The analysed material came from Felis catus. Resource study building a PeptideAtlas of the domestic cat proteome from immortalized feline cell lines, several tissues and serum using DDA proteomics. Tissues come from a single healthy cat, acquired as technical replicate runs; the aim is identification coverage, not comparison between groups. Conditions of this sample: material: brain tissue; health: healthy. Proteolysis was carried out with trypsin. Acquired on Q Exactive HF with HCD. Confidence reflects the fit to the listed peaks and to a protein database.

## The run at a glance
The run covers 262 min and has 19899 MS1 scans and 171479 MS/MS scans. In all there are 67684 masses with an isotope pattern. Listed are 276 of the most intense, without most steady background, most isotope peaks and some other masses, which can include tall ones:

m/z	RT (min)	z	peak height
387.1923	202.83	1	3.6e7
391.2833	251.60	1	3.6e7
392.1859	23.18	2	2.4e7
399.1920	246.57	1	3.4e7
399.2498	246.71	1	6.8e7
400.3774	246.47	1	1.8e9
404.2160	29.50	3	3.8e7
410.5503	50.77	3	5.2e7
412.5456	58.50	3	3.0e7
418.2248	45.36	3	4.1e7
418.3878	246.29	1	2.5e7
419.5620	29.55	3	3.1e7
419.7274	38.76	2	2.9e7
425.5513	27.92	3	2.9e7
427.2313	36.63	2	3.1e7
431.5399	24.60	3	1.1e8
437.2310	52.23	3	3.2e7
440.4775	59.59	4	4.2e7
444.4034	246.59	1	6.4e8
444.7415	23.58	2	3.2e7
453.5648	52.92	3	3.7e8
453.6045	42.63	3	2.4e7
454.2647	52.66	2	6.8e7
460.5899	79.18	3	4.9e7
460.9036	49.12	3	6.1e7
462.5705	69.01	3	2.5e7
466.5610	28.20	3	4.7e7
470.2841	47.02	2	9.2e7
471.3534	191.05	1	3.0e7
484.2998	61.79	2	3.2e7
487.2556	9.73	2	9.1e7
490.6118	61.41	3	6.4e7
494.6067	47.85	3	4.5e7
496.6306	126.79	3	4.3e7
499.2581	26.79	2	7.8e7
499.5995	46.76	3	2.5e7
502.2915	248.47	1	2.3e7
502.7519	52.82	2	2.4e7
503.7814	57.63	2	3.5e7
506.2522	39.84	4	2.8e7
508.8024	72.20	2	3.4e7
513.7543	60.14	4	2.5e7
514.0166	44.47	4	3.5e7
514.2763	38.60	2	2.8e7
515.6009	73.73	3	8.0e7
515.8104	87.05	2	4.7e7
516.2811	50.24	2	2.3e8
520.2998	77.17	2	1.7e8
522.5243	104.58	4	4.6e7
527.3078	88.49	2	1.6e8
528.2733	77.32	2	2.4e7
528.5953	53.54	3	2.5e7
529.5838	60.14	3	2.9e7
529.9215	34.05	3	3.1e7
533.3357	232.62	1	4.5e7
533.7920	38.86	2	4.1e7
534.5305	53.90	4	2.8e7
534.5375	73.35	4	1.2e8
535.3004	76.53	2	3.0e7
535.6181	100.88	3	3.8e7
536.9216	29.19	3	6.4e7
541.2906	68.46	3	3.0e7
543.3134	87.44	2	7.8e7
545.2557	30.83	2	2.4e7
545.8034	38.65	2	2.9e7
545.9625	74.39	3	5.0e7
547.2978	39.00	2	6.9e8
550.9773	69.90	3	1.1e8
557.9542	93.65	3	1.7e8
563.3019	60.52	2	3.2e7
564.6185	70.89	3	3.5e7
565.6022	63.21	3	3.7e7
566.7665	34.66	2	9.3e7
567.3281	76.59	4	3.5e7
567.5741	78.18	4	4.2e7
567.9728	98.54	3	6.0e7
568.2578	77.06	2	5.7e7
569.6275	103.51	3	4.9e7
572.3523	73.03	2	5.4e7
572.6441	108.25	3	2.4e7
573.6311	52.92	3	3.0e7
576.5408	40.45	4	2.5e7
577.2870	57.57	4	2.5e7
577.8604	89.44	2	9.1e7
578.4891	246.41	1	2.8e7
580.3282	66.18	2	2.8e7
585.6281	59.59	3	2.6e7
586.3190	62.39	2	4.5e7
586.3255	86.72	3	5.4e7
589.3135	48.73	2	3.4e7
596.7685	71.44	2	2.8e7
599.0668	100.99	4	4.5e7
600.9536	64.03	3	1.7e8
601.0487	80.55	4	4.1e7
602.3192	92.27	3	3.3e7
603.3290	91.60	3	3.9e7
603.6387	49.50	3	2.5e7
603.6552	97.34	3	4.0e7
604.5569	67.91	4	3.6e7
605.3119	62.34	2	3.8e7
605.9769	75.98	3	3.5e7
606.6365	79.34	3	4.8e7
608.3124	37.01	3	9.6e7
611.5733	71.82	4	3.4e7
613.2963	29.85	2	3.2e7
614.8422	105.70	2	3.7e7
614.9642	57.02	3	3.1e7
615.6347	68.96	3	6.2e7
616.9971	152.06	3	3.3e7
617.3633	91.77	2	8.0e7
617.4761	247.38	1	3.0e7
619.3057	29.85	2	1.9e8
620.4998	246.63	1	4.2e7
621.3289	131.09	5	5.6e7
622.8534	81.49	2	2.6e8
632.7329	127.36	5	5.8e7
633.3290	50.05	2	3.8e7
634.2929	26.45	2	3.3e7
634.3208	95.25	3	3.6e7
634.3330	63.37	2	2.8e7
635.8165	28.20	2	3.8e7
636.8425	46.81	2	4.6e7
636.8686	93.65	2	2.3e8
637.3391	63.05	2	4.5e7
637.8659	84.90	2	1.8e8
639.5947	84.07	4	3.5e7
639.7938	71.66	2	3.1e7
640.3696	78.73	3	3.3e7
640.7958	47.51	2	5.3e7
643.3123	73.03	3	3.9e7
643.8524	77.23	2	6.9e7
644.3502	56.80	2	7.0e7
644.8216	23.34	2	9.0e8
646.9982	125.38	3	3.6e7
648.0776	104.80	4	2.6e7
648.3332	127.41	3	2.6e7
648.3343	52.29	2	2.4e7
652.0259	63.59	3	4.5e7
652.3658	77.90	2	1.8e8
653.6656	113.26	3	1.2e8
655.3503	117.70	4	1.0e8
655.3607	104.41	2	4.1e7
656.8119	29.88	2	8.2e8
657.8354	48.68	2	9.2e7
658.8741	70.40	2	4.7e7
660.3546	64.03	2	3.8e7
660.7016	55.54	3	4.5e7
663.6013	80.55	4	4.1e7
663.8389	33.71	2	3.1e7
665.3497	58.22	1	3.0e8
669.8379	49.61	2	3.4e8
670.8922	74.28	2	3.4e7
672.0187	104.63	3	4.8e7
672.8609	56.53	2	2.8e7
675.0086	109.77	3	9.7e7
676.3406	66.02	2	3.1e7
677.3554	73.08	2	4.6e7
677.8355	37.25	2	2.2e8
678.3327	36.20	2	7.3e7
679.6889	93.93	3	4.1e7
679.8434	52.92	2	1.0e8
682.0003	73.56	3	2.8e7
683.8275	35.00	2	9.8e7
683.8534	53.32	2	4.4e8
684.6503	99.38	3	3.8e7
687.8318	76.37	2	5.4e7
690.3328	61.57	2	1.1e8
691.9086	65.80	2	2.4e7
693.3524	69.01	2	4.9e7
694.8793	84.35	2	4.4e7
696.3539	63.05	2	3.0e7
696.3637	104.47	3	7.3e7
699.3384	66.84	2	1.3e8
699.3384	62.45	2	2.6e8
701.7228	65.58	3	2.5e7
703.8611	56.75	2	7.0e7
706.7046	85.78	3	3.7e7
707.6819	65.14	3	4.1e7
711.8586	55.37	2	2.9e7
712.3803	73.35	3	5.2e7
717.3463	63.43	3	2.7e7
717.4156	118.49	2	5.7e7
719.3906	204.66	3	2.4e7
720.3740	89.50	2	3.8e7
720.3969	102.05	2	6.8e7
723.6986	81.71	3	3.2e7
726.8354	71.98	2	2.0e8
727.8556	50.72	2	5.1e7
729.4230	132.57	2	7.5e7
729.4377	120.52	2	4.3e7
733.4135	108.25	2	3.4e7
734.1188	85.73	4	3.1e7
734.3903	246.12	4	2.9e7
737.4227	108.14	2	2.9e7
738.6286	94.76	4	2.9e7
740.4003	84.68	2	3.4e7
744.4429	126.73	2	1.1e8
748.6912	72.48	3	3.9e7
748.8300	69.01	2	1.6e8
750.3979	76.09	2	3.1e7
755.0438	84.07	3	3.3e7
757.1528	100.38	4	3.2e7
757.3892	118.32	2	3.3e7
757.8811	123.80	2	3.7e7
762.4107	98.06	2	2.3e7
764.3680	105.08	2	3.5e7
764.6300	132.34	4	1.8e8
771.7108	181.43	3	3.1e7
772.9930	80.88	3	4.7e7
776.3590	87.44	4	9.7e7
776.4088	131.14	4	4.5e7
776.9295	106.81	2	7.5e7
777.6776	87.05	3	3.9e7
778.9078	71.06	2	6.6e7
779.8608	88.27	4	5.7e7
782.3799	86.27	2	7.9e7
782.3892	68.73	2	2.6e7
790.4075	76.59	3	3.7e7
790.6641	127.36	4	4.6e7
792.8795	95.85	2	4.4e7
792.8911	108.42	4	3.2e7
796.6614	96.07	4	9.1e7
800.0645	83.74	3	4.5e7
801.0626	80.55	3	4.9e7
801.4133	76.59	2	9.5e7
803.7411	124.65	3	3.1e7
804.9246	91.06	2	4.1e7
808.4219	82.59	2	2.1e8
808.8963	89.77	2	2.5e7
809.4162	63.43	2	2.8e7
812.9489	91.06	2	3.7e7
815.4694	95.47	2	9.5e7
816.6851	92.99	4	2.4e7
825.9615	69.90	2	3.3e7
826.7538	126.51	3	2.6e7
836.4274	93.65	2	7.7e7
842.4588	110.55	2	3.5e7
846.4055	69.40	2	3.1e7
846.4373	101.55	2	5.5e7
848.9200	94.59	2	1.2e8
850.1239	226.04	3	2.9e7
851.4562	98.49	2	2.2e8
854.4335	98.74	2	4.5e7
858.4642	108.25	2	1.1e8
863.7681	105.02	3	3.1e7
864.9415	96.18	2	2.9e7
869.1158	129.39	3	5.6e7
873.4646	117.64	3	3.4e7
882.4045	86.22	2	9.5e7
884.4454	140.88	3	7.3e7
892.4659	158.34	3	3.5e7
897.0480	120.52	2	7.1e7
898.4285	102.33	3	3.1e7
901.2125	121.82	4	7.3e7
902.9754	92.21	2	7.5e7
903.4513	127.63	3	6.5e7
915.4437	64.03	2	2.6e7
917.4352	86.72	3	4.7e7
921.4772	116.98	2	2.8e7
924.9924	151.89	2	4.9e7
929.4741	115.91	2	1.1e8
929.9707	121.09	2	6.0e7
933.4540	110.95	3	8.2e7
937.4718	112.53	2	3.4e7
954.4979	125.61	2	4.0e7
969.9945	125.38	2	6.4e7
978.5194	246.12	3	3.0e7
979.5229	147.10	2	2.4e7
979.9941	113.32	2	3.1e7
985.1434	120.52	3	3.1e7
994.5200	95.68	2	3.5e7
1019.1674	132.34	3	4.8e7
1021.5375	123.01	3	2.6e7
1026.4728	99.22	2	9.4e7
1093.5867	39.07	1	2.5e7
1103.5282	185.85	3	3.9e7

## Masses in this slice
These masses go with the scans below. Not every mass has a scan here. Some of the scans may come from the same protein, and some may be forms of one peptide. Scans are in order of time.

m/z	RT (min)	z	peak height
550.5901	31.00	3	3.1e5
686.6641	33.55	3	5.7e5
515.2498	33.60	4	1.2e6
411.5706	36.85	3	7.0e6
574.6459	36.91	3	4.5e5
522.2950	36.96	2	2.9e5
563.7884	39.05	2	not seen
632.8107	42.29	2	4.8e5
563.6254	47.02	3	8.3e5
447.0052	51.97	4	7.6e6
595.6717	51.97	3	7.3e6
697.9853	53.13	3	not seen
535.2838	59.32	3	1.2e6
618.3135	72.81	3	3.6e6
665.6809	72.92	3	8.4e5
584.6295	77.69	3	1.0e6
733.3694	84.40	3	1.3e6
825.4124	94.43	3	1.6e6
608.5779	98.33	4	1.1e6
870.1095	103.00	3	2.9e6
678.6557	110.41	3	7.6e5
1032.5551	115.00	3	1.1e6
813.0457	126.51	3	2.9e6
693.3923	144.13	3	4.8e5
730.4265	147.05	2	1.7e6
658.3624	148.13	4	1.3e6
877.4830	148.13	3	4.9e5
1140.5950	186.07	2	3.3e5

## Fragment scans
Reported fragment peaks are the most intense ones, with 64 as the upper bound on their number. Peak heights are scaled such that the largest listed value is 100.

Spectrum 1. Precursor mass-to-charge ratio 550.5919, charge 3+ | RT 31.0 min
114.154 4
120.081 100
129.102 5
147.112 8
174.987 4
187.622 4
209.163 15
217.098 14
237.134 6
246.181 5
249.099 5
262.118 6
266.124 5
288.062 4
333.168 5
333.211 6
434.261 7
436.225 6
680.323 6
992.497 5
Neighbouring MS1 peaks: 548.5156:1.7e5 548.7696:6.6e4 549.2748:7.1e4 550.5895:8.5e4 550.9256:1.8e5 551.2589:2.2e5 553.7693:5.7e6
Best candidate: FNVHQQSEMDTSVK
Posterior probability: 90%
Close rivals: none in contention
Fragment annotation:
m/z 120.081: imm(F)
m/z 147.112: y1+
m/z 434.261: y4+
m/z 333.211: y3+
m/z 262.118: b2+
m/z 237.134: int(VH)
m/z 680.323: y6+
m/z 129.102: y1-H2O+
m/z 246.181: y2+
m/z 266.124: int(HQ)

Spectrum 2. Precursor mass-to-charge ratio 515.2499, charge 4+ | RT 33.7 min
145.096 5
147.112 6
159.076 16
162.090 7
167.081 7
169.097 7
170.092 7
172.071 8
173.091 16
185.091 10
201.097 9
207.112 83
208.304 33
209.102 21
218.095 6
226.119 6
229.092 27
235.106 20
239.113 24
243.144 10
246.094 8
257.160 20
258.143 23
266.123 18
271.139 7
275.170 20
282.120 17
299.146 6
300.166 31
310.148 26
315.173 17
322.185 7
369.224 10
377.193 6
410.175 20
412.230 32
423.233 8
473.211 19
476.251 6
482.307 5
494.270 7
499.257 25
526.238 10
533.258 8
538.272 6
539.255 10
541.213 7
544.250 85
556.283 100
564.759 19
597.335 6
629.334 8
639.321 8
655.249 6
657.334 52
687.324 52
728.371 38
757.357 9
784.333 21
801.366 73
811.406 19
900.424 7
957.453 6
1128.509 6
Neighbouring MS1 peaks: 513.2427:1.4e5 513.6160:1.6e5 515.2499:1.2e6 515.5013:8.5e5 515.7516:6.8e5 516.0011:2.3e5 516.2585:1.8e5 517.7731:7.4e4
Best candidate: SFTHAIATTGGGGVNMGSHQK
Posterior probability: 99%
Close rivals: none in contention
Fragment annotation:
m/z 556.283: y5+
m/z 544.250: b5+
m/z 207.112: a2+
m/z 801.366: y7+
m/z 687.324: y6+
m/z 657.334: b6+
m/z 728.371: b7+
m/z 412.230: y3+
m/z 229.092: int(GGGG)
m/z 310.148: int(THA)
m/z 499.257: y4+
m/z 239.113: int(TH)
m/z 258.143: y2-NH3+
m/z 209.102: int(HA)
m/z 784.333: y7-NH3+
m/z 275.170: y2+
m/z 257.160: y2-H2O+
m/z 410.175: int(GSHQ)
m/z 235.106: b2+
m/z 473.211: b4+
m/z 811.406: b8-H2O+
m/z 564.759: y12++
m/z 266.123: int(HQ)
m/z 282.120: int(GSH)
m/z 173.091: int(AT)
m/z 159.076: int(TG)
m/z 526.238: b5-H2O+
m/z 539.255: y5-NH3+
m/z 423.233: int(THAI)
m/z 172.071: int(GGG)
m/z 629.334: a6+
m/z 639.321: b6-H2O+
m/z 271.139: int(GVN)
m/z 900.424: y8+
m/z 322.185: int(HAI)
m/z 538.272: y5-H2O+
m/z 957.453: y9+
m/z 147.112: y1+
m/z 1128.509: y12+
m/z 145.096: int(AT-CO)

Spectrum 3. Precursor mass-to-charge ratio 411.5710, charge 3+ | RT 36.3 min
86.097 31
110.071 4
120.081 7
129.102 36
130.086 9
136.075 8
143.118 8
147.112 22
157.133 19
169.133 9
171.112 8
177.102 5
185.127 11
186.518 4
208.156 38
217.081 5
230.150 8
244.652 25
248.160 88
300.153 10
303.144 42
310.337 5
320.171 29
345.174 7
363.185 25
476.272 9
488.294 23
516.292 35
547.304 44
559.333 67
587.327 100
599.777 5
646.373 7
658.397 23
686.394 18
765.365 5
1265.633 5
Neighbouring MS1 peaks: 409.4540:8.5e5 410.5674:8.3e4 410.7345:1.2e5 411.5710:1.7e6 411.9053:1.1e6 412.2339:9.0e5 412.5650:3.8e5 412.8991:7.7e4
Best candidate: YRPVAVALDTK
Posterior probability: 99%
Close rivals: none in contention
Fragment annotation:
m/z 587.327: b5+
m/z 248.160: y2+
m/z 559.333: a5+
m/z 547.304: y5+
m/z 303.144: b2-NH3+
m/z 129.102: y1-H2O+
m/z 516.292: b4+
m/z 86.097: imm(L/I)
m/z 320.171: b2+
m/z 363.185: y3+
m/z 658.397: a6+
m/z 488.294: a4+
m/z 147.112: y1+
m/z 157.133: int(AL-CO)
m/z 686.394: b6+
m/z 185.127: int(AL)
m/z 300.153: int(ALD)
m/z 476.272: y4+
m/z 130.086: y1-NH3+
m/z 230.150: y2-H2O+
m/z 171.112: int(VA)
m/z 136.075: imm(Y)
m/z 143.118: int(VA-CO)
m/z 345.174: y3-H2O+
m/z 646.373: y6+
m/z 217.081: int(DT)

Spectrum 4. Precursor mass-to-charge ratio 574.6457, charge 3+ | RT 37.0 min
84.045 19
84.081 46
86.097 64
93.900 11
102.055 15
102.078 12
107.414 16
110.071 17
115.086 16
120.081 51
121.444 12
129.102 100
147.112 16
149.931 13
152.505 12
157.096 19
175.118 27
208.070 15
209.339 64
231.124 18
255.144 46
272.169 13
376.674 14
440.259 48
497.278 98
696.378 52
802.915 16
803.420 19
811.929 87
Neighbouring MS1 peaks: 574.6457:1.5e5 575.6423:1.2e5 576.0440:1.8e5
Best candidate: VGSSLRPSLEAQGPAPR
Posterior probability: 90%
Close rivals: none in contention
Fragment annotation:
m/z 129.102: a2+
m/z 497.278: y5+
m/z 811.929: y16++
m/z 86.097: imm(L/I)
m/z 696.378: y7+
m/z 440.259: y4+
m/z 255.144: y2-NH3+
m/z 175.118: y1+
m/z 803.420: y16-NH3++
m/z 157.096: b2+
m/z 84.045: imm(E-H2O)
m/z 802.915: y16-H2O++
m/z 102.055: imm(E)
m/z 272.169: y2+

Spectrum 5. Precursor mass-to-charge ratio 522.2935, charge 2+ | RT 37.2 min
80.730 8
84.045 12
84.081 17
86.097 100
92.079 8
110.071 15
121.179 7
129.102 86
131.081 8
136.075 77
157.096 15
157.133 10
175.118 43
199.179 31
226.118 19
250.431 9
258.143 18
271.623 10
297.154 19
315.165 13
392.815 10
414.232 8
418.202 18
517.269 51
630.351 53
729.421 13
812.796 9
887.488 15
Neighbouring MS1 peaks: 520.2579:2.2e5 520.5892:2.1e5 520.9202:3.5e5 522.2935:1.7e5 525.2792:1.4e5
Best candidate: GVSAVIVGADR
Posterior probability: 99%
Close rivals: none in contention
Fragment annotation:
m/z 86.097: imm(L/I)
m/z 129.102: a2+
m/z 630.351: y6+
m/z 517.269: y5+
m/z 175.118: y1+
m/z 297.154: b4-H2O+
m/z 226.118: b3-H2O+
m/z 418.202: y4+
m/z 258.143: int(VSA)
m/z 157.096: b2+
m/z 887.488: y9+
m/z 315.165: b4+
m/z 729.421: y7+
m/z 414.232: b5+

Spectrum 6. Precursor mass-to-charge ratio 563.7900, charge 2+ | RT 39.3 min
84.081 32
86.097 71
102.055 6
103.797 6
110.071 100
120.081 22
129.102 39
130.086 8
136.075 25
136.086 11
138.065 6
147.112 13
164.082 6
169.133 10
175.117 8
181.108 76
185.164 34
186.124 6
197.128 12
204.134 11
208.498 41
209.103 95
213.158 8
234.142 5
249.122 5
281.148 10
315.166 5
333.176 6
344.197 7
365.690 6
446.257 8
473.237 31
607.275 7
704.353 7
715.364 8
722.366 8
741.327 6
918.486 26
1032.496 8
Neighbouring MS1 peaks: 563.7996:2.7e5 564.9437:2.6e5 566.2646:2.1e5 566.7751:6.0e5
Best candidate: HAPVFELEGK
Posterior probability: 90%
Close rivals: none in contention
Fragment annotation:
m/z 110.071: imm(H)
m/z 209.103: b2+
m/z 181.108: a2+
m/z 86.097: imm(L/I)
m/z 129.102: y1-H2O+
m/z 84.081: imm(K-NH3)
m/z 473.237: int(PVFE)
m/z 918.486: y8+
m/z 120.081: imm(F)
m/z 147.112: y1+
m/z 197.128: int(PV)
m/z 204.134: y2+
m/z 169.133: int(PV-CO)
m/z 130.086: y1-NH3+
m/z 715.364: int(PVFELE)
m/z 722.366: y6+
m/z 446.257: y4+
m/z 704.353: y6-H2O+
m/z 344.197: int(PVF)
m/z 333.176: y3+
m/z 102.055: imm(E)
m/z 186.124: y2-H2O+
m/z 315.166: y3-H2O+

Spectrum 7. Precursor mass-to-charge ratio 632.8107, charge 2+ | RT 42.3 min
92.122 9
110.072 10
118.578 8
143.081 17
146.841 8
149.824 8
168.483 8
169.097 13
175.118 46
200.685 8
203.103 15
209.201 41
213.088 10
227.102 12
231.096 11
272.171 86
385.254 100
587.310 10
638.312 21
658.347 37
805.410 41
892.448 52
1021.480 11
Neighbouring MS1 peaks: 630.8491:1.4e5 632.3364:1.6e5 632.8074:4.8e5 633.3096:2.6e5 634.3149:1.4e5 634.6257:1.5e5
Best candidate: AATESFASDPIR
Posterior probability: 99%
Close rivals: none in contention
Fragment annotation:
m/z 385.254: y3+
m/z 892.448: y8+
m/z 175.118: y1+
m/z 805.410: y7+
m/z 658.347: y6+
m/z 143.081: b2+
m/z 203.103: int(TE-CO)
m/z 231.096: int(TE)
m/z 1021.480: y9+
m/z 587.310: y5+

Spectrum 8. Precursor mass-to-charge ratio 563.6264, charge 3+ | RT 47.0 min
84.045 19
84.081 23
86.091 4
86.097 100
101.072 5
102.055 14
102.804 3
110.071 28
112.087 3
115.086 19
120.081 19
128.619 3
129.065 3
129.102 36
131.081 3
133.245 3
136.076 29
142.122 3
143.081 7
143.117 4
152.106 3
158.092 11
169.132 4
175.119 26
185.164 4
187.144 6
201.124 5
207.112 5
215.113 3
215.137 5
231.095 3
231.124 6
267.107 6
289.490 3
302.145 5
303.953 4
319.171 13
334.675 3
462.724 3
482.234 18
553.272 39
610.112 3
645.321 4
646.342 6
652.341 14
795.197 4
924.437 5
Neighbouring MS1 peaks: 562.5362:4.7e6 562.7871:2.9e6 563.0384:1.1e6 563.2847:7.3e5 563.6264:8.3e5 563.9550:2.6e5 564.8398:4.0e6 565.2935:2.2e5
Best candidate: KHEAIETDIVAYSGR
Posterior probability: 90%
Close rivals: none in contention
Fragment annotation:
m/z 86.097: imm(L/I)
m/z 553.272: y5+
m/z 136.076: imm(Y)
m/z 110.071: imm(H)
m/z 175.119: y1+
m/z 84.081: imm(K-NH3)
m/z 84.045: imm(E-H2O)
m/z 482.234: y4+
m/z 102.055: imm(E)
m/z 652.341: y6+
m/z 319.171: y3+
m/z 158.092: y1-NH3+
m/z 267.107: int(HE)
m/z 302.145: y3-NH3+
m/z 924.437: b8+
m/z 215.113: y2-NH3+
m/z 231.095: int(ET)
m/z 462.724: b8++
m/z 112.087: imm(R-NH3)

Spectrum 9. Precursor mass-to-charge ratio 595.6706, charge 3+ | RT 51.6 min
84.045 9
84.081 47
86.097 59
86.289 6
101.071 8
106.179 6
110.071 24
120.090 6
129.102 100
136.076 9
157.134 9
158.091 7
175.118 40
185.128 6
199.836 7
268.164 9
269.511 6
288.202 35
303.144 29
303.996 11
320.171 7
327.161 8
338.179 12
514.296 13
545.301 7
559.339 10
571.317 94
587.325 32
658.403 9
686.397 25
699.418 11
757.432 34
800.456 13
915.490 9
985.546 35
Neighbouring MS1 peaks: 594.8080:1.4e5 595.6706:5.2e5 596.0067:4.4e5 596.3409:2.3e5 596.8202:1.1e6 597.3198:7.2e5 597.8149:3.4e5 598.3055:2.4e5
Relative to scan 3, the neutral mass is about 552.30 Da heavier. Shared peaks include that scan's b2+, b5+ and b6+. Shifted by that mass: that scan's y1+ to 699.418 (y6+ here), y2+ to 800.456 (y7+ here), y3+ to 915.490 (y8+ here).
Best candidate: YRPVAVALDTKGPEIR
Posterior probability: 99%
Close rivals: none in contention
Fragment annotation:
m/z 571.317: y5+
m/z 86.097: imm(L/I)
m/z 84.081: imm(K-NH3)
m/z 175.118: y1+
m/z 288.202: y2+
m/z 985.546: b9+
m/z 757.432: b7+
m/z 587.325: b5+
m/z 303.144: b2-NH3+
m/z 686.397: b6+
m/z 514.296: y4+
m/z 800.456: y7+
m/z 699.418: y6+
m/z 84.045: imm(E-H2O)
m/z 915.490: y8+
m/z 136.076: imm(Y)
m/z 157.134: int(AL-CO)
m/z 658.403: a6+
m/z 268.164: int(PVA)
m/z 320.171: b2+
m/z 158.091: y1-NH3+
m/z 185.128: int(AL)

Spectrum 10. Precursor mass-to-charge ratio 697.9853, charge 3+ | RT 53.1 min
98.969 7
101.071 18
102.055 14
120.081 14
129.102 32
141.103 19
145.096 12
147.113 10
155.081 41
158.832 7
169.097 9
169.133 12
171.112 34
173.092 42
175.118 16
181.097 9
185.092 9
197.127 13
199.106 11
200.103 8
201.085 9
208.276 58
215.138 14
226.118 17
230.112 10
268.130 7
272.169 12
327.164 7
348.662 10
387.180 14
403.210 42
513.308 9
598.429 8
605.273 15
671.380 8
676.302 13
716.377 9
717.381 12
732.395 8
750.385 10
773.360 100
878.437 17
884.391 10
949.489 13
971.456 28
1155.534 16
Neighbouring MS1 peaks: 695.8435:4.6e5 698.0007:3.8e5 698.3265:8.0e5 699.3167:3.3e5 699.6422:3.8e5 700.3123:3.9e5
Best candidate: ATAEFSTQTPSPTPASDMPR
Posterior probability: 90%
Close rivals: none in contention
Fragment annotation:
m/z 773.360: y7+
m/z 403.210: y3+
m/z 173.092: b2+
m/z 155.081: b2-H2O+
m/z 171.112: int(TP-CO)
m/z 971.456: y9+
m/z 141.103: int(PA-CO)
m/z 101.071: imm(Q)
m/z 226.118: b3-H2O+
m/z 175.118: y1+
m/z 1155.534: y11+
m/z 605.273: y5+
m/z 387.180: y7++
m/z 102.055: imm(E)
m/z 120.081: imm(F)
m/z 676.302: y6+
m/z 145.096: a2+
m/z 272.169: y2+
m/z 199.106: int(TP)
m/z 230.112: int(TQ)
m/z 181.097: int(TP-H2O)
m/z 185.092: int(PS)
m/z 169.097: int(PA)
m/z 201.085: int(AE)
m/z 327.164: int(QTP)

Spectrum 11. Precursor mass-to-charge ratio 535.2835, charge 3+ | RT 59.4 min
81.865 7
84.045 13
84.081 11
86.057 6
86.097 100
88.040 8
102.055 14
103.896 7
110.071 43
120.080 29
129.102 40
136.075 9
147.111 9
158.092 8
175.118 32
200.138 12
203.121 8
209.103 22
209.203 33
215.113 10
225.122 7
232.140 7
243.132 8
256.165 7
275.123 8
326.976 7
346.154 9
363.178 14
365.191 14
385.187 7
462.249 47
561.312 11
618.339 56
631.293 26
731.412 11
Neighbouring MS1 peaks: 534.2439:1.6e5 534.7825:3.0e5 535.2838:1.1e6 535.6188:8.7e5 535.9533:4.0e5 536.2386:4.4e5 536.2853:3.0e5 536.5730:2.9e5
Best candidate: NLHHELELGVVMGR
Posterior probability: 99%
Close rivals: none in contention
Fragment annotation:
m/z 86.097: imm(L/I)
m/z 618.339: y6+
m/z 462.249: y4+
m/z 110.071: imm(H)
m/z 175.118: y1+
m/z 631.293: b5+
m/z 102.055: imm(E)
m/z 363.178: y3+
m/z 365.191: b3+
m/z 84.045: imm(E-H2O)
m/z 200.138: a2+
m/z 561.312: y5+
m/z 731.412: y7+
m/z 215.113: y2-NH3+
m/z 346.154: y3-NH3+
m/z 243.132: int(EL)
m/z 275.123: int(HH)
m/z 158.092: y1-NH3+
m/z 256.165: int(GVV)
m/z 225.122: int(EL-H2O)
m/z 232.140: y2+

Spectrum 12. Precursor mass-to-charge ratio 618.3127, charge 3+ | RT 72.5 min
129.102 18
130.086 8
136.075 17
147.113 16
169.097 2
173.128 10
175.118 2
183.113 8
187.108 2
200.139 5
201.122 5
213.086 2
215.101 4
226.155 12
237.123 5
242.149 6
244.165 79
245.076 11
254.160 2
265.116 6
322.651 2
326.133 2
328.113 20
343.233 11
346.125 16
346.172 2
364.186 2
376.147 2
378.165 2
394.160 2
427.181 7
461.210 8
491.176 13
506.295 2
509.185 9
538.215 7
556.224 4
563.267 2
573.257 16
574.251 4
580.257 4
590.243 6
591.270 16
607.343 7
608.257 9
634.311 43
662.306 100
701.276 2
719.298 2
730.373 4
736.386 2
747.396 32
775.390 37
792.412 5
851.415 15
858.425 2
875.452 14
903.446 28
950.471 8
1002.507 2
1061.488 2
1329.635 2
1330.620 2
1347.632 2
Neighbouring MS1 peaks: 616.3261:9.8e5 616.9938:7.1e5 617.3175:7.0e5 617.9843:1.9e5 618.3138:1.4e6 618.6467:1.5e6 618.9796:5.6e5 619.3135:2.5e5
Best candidate: no confident match

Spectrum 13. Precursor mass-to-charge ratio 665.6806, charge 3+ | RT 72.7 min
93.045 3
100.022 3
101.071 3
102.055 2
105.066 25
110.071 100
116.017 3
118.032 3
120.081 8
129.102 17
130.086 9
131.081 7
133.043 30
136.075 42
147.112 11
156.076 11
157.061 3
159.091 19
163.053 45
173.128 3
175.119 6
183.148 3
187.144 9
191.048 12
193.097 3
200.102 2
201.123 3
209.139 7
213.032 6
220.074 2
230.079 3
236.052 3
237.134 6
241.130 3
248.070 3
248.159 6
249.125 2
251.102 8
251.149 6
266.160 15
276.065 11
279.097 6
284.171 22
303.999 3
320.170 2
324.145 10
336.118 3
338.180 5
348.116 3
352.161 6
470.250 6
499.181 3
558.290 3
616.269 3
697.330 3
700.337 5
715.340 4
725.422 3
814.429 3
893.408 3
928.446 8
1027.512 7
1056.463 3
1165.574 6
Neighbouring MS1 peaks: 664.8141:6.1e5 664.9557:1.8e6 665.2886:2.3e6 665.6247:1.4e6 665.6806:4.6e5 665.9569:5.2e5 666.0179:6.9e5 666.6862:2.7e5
Best candidate: TRKPLETLYGYDYFTK
Posterior probability: 90%
Close rivals: none in contention
Fragment annotation:
m/z 136.075: imm(Y)
m/z 129.102: y1-H2O+
m/z 147.112: y1+
m/z 130.086: y1-NH3+
m/z 120.081: imm(F)
m/z 248.159: y2+
m/z 700.337: y11++
m/z 241.130: b2-NH3+
m/z 1056.463: y8+
m/z 893.408: y7+
m/z 725.422: b6+
m/z 558.290: y4+
m/z 102.055: imm(E)

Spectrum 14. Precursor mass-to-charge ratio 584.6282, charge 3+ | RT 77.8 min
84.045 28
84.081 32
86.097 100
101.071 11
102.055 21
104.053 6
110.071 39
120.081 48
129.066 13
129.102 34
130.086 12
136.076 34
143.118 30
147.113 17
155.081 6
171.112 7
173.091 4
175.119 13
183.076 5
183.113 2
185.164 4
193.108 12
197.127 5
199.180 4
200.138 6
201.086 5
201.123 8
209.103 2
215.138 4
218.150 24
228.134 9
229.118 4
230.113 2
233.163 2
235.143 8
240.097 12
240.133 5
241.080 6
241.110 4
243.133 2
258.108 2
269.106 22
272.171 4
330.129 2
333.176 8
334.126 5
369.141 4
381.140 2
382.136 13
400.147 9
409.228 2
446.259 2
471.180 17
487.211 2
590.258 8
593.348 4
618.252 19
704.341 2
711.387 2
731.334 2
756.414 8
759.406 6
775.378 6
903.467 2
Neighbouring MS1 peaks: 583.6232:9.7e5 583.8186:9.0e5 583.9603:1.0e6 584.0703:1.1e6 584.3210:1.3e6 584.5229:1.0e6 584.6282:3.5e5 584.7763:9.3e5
Best candidate: QASTQFSFVYLAHPR
Posterior probability: 60%
Close rivals: EEDYAELKEKLADAK - 5%
Fragment annotation, taking the likeliest candidate:
m/z 86.097: imm(L/I)
m/z 120.081: imm(F)
m/z 110.071: imm(H)
m/z 136.076: imm(Y)
m/z 84.045: imm(Q-NH3)
m/z 175.119: y1+
m/z 101.071: a1+
m/z 756.414: y6+
m/z 183.076: b2-NH3+
m/z 272.171: y2+
m/z 593.348: y5+
m/z 409.228: y3+

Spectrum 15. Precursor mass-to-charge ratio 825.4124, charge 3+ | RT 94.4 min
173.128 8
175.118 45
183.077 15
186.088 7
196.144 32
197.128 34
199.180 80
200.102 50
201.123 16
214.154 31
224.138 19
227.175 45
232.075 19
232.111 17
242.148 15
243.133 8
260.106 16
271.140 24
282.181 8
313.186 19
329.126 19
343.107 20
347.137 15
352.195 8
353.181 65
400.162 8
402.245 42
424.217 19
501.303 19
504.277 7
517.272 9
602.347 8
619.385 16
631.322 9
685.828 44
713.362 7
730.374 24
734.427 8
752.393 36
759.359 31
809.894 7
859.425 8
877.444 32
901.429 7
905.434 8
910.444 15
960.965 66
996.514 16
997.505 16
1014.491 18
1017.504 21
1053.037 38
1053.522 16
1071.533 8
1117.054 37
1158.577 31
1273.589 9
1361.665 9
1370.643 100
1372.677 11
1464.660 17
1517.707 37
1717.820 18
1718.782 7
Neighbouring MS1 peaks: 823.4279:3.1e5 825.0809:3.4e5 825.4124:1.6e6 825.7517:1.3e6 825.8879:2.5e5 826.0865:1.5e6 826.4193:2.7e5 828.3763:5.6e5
Best candidate: unidentified
Some peaks fit a peptide that may have been co-isolated: LIAQAC[+57.0215]VSIFPDSGHFNVDNIR/3 at m/z 825.07, with y1+ 175.118, b2+ 227.175, y3+ 402.245, y4+ 517.272, y9+ 1071.533, y11+ 1273.589, y12+ 1370.643, y13+ 1517.707, y15+ 1717.820

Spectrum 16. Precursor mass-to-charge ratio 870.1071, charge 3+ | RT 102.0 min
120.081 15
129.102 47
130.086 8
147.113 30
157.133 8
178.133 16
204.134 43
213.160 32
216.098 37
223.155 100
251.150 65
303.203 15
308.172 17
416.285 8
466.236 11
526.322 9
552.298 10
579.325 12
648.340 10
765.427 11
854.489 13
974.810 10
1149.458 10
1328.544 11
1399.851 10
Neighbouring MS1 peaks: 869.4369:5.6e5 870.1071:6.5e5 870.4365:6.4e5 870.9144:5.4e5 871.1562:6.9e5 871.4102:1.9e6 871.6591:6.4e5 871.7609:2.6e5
Best candidate: HISQISVAEDDDESLLGHVM[+15.9949]IVGK
Posterior probability: 90%
Close rivals: none in contention
Fragment annotation:
m/z 223.155: a2+
m/z 251.150: b2+
m/z 129.102: y1-H2O+
m/z 204.134: y2+
m/z 216.098: int(SQ)
m/z 213.160: int(IV)
m/z 147.113: y1+
m/z 308.172: int(LGH)
m/z 303.203: y3+
m/z 579.325: b5+
m/z 765.427: b7+
m/z 466.236: b4+
m/z 648.340: b6-H2O+
m/z 130.086: y1-NH3+
m/z 416.285: y4+

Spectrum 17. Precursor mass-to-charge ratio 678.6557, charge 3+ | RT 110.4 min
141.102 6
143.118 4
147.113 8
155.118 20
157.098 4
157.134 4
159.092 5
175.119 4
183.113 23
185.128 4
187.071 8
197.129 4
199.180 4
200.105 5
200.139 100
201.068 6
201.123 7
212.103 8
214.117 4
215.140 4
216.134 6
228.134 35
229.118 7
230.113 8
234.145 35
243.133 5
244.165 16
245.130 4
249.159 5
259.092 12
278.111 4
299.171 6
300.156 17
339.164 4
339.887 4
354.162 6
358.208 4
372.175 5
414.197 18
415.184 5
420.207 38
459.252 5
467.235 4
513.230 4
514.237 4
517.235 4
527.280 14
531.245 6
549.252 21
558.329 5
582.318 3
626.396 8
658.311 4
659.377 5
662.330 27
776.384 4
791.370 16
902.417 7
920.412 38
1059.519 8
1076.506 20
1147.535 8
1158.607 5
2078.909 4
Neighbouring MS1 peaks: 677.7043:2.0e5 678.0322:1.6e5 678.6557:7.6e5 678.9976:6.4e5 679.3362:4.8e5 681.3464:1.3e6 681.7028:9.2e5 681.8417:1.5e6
Best candidate: unassigned

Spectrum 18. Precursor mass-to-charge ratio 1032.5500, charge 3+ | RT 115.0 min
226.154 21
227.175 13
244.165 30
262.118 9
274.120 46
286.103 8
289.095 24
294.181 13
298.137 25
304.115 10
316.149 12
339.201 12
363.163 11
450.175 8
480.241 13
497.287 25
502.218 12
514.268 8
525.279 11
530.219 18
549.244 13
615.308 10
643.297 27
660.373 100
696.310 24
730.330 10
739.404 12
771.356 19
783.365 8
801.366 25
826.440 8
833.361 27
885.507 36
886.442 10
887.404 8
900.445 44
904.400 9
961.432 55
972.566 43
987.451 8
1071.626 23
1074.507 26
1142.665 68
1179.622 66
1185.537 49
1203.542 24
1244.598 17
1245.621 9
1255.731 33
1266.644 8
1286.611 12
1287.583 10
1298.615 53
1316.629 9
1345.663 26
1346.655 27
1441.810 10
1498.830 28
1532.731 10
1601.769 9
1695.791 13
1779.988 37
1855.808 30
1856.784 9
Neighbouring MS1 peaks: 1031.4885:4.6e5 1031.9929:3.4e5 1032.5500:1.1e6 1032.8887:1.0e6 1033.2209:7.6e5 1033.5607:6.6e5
Best candidate: MFNHLSAVSESIPALGWIAVSPKPGPYVK
Posterior probability: 99%
Close rivals: none in contention
Fragment annotation:
m/z 660.373: y6+
m/z 1142.665: y11+
m/z 1298.615: b12-H2O+
m/z 1185.537: b11-H2O+
m/z 900.445: b8+
m/z 972.566: y9+
m/z 1779.988: y17+
m/z 885.507: y8+
m/z 1255.731: y12+
m/z 1498.830: y14+
m/z 643.297: b5+
m/z 298.137: int(VSE-H2O)
m/z 801.366: b7+
m/z 1203.542: b11+
m/z 1071.626: y10+
m/z 226.154: int(PK)
m/z 530.219: b4+
m/z 502.218: a4+
m/z 316.149: int(VSE)
m/z 339.201: int(PALG)
m/z 525.279: int(PALGW)
m/z 1441.810: y13+
m/z 615.308: a5+
m/z 730.330: b6+
m/z 262.118: int(FN)
m/z 1316.629: b12+
m/z 783.365: b7-H2O+

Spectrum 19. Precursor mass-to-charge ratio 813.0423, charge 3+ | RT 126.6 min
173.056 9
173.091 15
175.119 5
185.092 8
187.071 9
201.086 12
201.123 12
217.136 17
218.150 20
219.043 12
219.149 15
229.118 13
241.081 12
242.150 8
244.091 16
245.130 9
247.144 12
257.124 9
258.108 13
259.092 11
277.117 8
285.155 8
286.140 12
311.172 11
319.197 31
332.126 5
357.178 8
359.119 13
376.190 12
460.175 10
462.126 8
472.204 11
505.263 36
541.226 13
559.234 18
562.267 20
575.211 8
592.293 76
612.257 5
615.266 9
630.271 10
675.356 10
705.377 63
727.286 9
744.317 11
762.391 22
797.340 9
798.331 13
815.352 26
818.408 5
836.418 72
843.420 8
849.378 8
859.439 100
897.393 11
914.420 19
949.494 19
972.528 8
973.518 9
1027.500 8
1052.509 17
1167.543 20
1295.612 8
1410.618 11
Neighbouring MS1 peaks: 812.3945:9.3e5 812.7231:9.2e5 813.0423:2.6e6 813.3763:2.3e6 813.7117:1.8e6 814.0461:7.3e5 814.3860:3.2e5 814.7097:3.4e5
Best candidate: AEGSDVANAVLDGADCIMLSGETAK
Posterior probability: 99%
Close rivals: none in contention
Fragment annotation:
m/z 592.293: y6+
m/z 836.418: y8+
m/z 705.377: y7+
m/z 505.263: y5+
m/z 319.197: y3+
m/z 815.352: b9+
m/z 218.150: y2+
m/z 1167.543: y11+
m/z 949.494: y9+
m/z 914.420: b10+
m/z 559.234: b6+
m/z 1052.509: y10+
m/z 217.136: int(IM-CO)
m/z 244.091: int(DGA)
m/z 173.091: a2+
m/z 359.119: int(DGAD)
m/z 229.118: int(LD)
m/z 258.108: b3+
m/z 541.226: b6-H2O+
m/z 798.331: b9-NH3+
m/z 219.043: int(DC)
m/z 201.123: y2-NH3+
m/z 201.086: b2+
m/z 286.140: int(DVA)
m/z 897.393: b10-NH3+
m/z 744.317: b8+
m/z 1410.618: y14+
m/z 630.271: b7+
m/z 245.130: int(IM)
m/z 187.071: int(EG)
m/z 797.340: b9-H2O+
m/z 173.056: int(DG)
m/z 257.124: int(ANA)
m/z 727.286: b8-NH3+
m/z 285.155: int(VAN)
m/z 1027.500: b11+
m/z 357.178: int(LDGA)
m/z 818.408: y8-H2O+
m/z 332.126: int(DCI)
m/z 612.257: b7-H2O+

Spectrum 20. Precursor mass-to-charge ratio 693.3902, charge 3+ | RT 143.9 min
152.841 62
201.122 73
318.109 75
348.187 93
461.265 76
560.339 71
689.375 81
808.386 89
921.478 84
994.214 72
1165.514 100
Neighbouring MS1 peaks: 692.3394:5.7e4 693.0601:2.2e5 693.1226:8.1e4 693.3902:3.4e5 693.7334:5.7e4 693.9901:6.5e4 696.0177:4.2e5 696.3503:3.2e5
Best candidate: KFGLVFDNVVGIVEVINSK isolated at M+1
Posterior probability: 85%
Close rivals: none in contention
Fragment annotation:
m/z 348.187: y3+
m/z 921.478: b8+
m/z 689.375: y6+
m/z 461.265: y4+
m/z 560.339: y5+

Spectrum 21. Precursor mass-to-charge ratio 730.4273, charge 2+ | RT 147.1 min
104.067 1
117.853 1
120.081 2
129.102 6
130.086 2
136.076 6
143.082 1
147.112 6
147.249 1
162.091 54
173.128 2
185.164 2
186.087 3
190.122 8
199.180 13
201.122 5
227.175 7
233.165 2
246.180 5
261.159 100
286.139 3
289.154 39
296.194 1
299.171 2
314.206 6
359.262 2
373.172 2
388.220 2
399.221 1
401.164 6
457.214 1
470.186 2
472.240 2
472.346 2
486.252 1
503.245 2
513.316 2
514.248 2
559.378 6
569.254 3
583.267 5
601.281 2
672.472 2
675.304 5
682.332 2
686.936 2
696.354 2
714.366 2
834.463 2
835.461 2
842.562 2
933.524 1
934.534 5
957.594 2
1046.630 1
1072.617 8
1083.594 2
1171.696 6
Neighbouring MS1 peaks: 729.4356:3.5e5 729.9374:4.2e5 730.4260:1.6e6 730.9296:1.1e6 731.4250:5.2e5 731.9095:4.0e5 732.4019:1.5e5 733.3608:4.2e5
Best candidate: [+26.0157]-VYVDDGLISLLVK
Posterior probability: 90%
Close rivals: none in contention
Fragment annotation:
m/z 261.159: a2+
m/z 289.154: b2+
m/z 199.180: int(LI-CO)
m/z 1072.617: y10+
m/z 227.175: int(LI)
m/z 401.164: int(DDGL)
m/z 314.206: int(LIS)
m/z 136.076: imm(Y)
m/z 559.378: y5+
m/z 129.102: y1-H2O+
m/z 1171.696: y11+
m/z 147.112: y1+
m/z 246.180: y2+
m/z 201.122: int(IS)
m/z 675.304: b6+
m/z 286.139: int(DGL)
m/z 503.245: b4+
m/z 359.262: y3+
m/z 672.472: y6+
m/z 130.086: y1-NH3+
m/z 957.594: y9+
m/z 173.128: int(IS-CO)
m/z 472.346: y4+
m/z 842.562: y8+
m/z 388.220: b3+
m/z 399.221: int(DGLI)
m/z 296.194: int(LIS-H2O)

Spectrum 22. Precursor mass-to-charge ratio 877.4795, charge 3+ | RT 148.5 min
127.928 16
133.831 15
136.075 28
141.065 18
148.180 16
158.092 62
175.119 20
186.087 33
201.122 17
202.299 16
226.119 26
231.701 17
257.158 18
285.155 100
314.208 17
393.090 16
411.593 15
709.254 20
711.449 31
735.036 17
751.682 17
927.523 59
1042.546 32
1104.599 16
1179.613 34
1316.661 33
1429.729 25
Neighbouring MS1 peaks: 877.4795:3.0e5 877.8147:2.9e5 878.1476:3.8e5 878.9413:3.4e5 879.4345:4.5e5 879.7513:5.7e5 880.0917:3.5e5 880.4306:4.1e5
Best candidate: NAVLFETISLIIHHDSEPNLLVR
Posterior probability: 90%
Close rivals: none in contention
Fragment annotation:
m/z 285.155: b3+
m/z 158.092: a2+
m/z 927.523: y8+
m/z 1179.613: y10+
m/z 186.087: b2+
m/z 1316.661: y11+
m/z 1042.546: y9+
m/z 711.449: y6+
m/z 1429.729: y12+
m/z 175.119: y1+
m/z 257.158: a3+
m/z 314.208: int(ISL)
m/z 201.122: int(IS)

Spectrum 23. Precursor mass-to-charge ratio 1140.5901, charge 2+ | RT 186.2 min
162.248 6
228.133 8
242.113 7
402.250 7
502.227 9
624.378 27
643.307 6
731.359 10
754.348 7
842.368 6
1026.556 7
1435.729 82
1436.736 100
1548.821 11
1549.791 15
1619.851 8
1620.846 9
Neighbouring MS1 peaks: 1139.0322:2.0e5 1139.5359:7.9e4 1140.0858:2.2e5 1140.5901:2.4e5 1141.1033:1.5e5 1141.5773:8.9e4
Best candidate: unknown

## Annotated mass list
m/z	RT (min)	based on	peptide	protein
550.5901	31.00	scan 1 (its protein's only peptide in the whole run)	FNVHQQSEMDTSVK	ITGAV (rests on one peptide)
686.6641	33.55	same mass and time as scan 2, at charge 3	SFTHAIATTGGGGVNMGSHQK	ADD3
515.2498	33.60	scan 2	SFTHAIATTGGGGVNMGSHQK	ADD3
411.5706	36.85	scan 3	YRPVAVALDTK	PKM
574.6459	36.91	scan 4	VGSSLRPSLEAQGPAPR	BSN
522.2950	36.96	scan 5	GVSAVIVGADR	MRI1
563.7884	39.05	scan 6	HAPVFELEGK	CAP2
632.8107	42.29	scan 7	AATESFASDPIR	PKM
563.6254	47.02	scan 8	KHEAIETDIVAYSGR	SPTBN2
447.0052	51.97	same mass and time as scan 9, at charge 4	YRPVAVALDTKGPEIR	PKM
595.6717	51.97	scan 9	YRPVAVALDTKGPEIR	PKM
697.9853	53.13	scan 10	ATAEFSTQTPSPTPASDMPR	BSN
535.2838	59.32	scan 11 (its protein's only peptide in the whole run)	NLHHELELGVVMGR	FAHD1 (rests on one peptide)
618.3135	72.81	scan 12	unlabelled	-
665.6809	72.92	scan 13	TRKPLETLYGYDYFTK	BPHL
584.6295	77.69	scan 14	QASTQFSFVYLAHPR (uncertain)	DMXL2, if the peptide is right
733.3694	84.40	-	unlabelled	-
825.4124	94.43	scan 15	unlabelled	-
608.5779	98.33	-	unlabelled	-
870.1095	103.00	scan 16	HISQISVAEDDDESLLGHVM[+15.9949]IVGK	HIT domain-containing protein (A0ABI7YU68)
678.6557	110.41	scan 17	unlabelled	-
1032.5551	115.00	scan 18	MFNHLSAVSESIPALGWIAVSPKPGPYVK	CAP2
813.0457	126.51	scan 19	AEGSDVANAVLDGADCIMLSGETAK	PKM
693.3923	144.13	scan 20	KFGLVFDNVVGIVEVINSK isolated at M+1	CAP2
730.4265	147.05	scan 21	[+26.0157]-VYVDDGLISLLVK	PKM
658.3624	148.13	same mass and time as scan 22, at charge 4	NAVLFETISLIIHHDSEPNLLVR	AP2A2
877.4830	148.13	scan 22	NAVLFETISLIIHHDSEPNLLVR	AP2A2
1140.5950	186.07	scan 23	unlabelled	-

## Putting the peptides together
- Scans 3, 7, 9, 19 and 21: 5 peptides of Pyruvate kinase PKM (PKM, P11979). These scans cover residues 93-120, 174-186 and 343-367 of its 531 residues.
- Scans 4 and 10: 2 peptides of Zinc finger piccolo-type domain-containing protein (BSN, A0ABI7ZKT6). These scans cover residues 728-744 and 1495-1514 of its 3927 residues.
- Scans 6, 18 and 20: 3 peptides of Adenylyl cyclase-associated protein (CAP2, A0ABI7YY55). These scans cover residues 245-273, 437-446 and 496-514 of its 593 residues.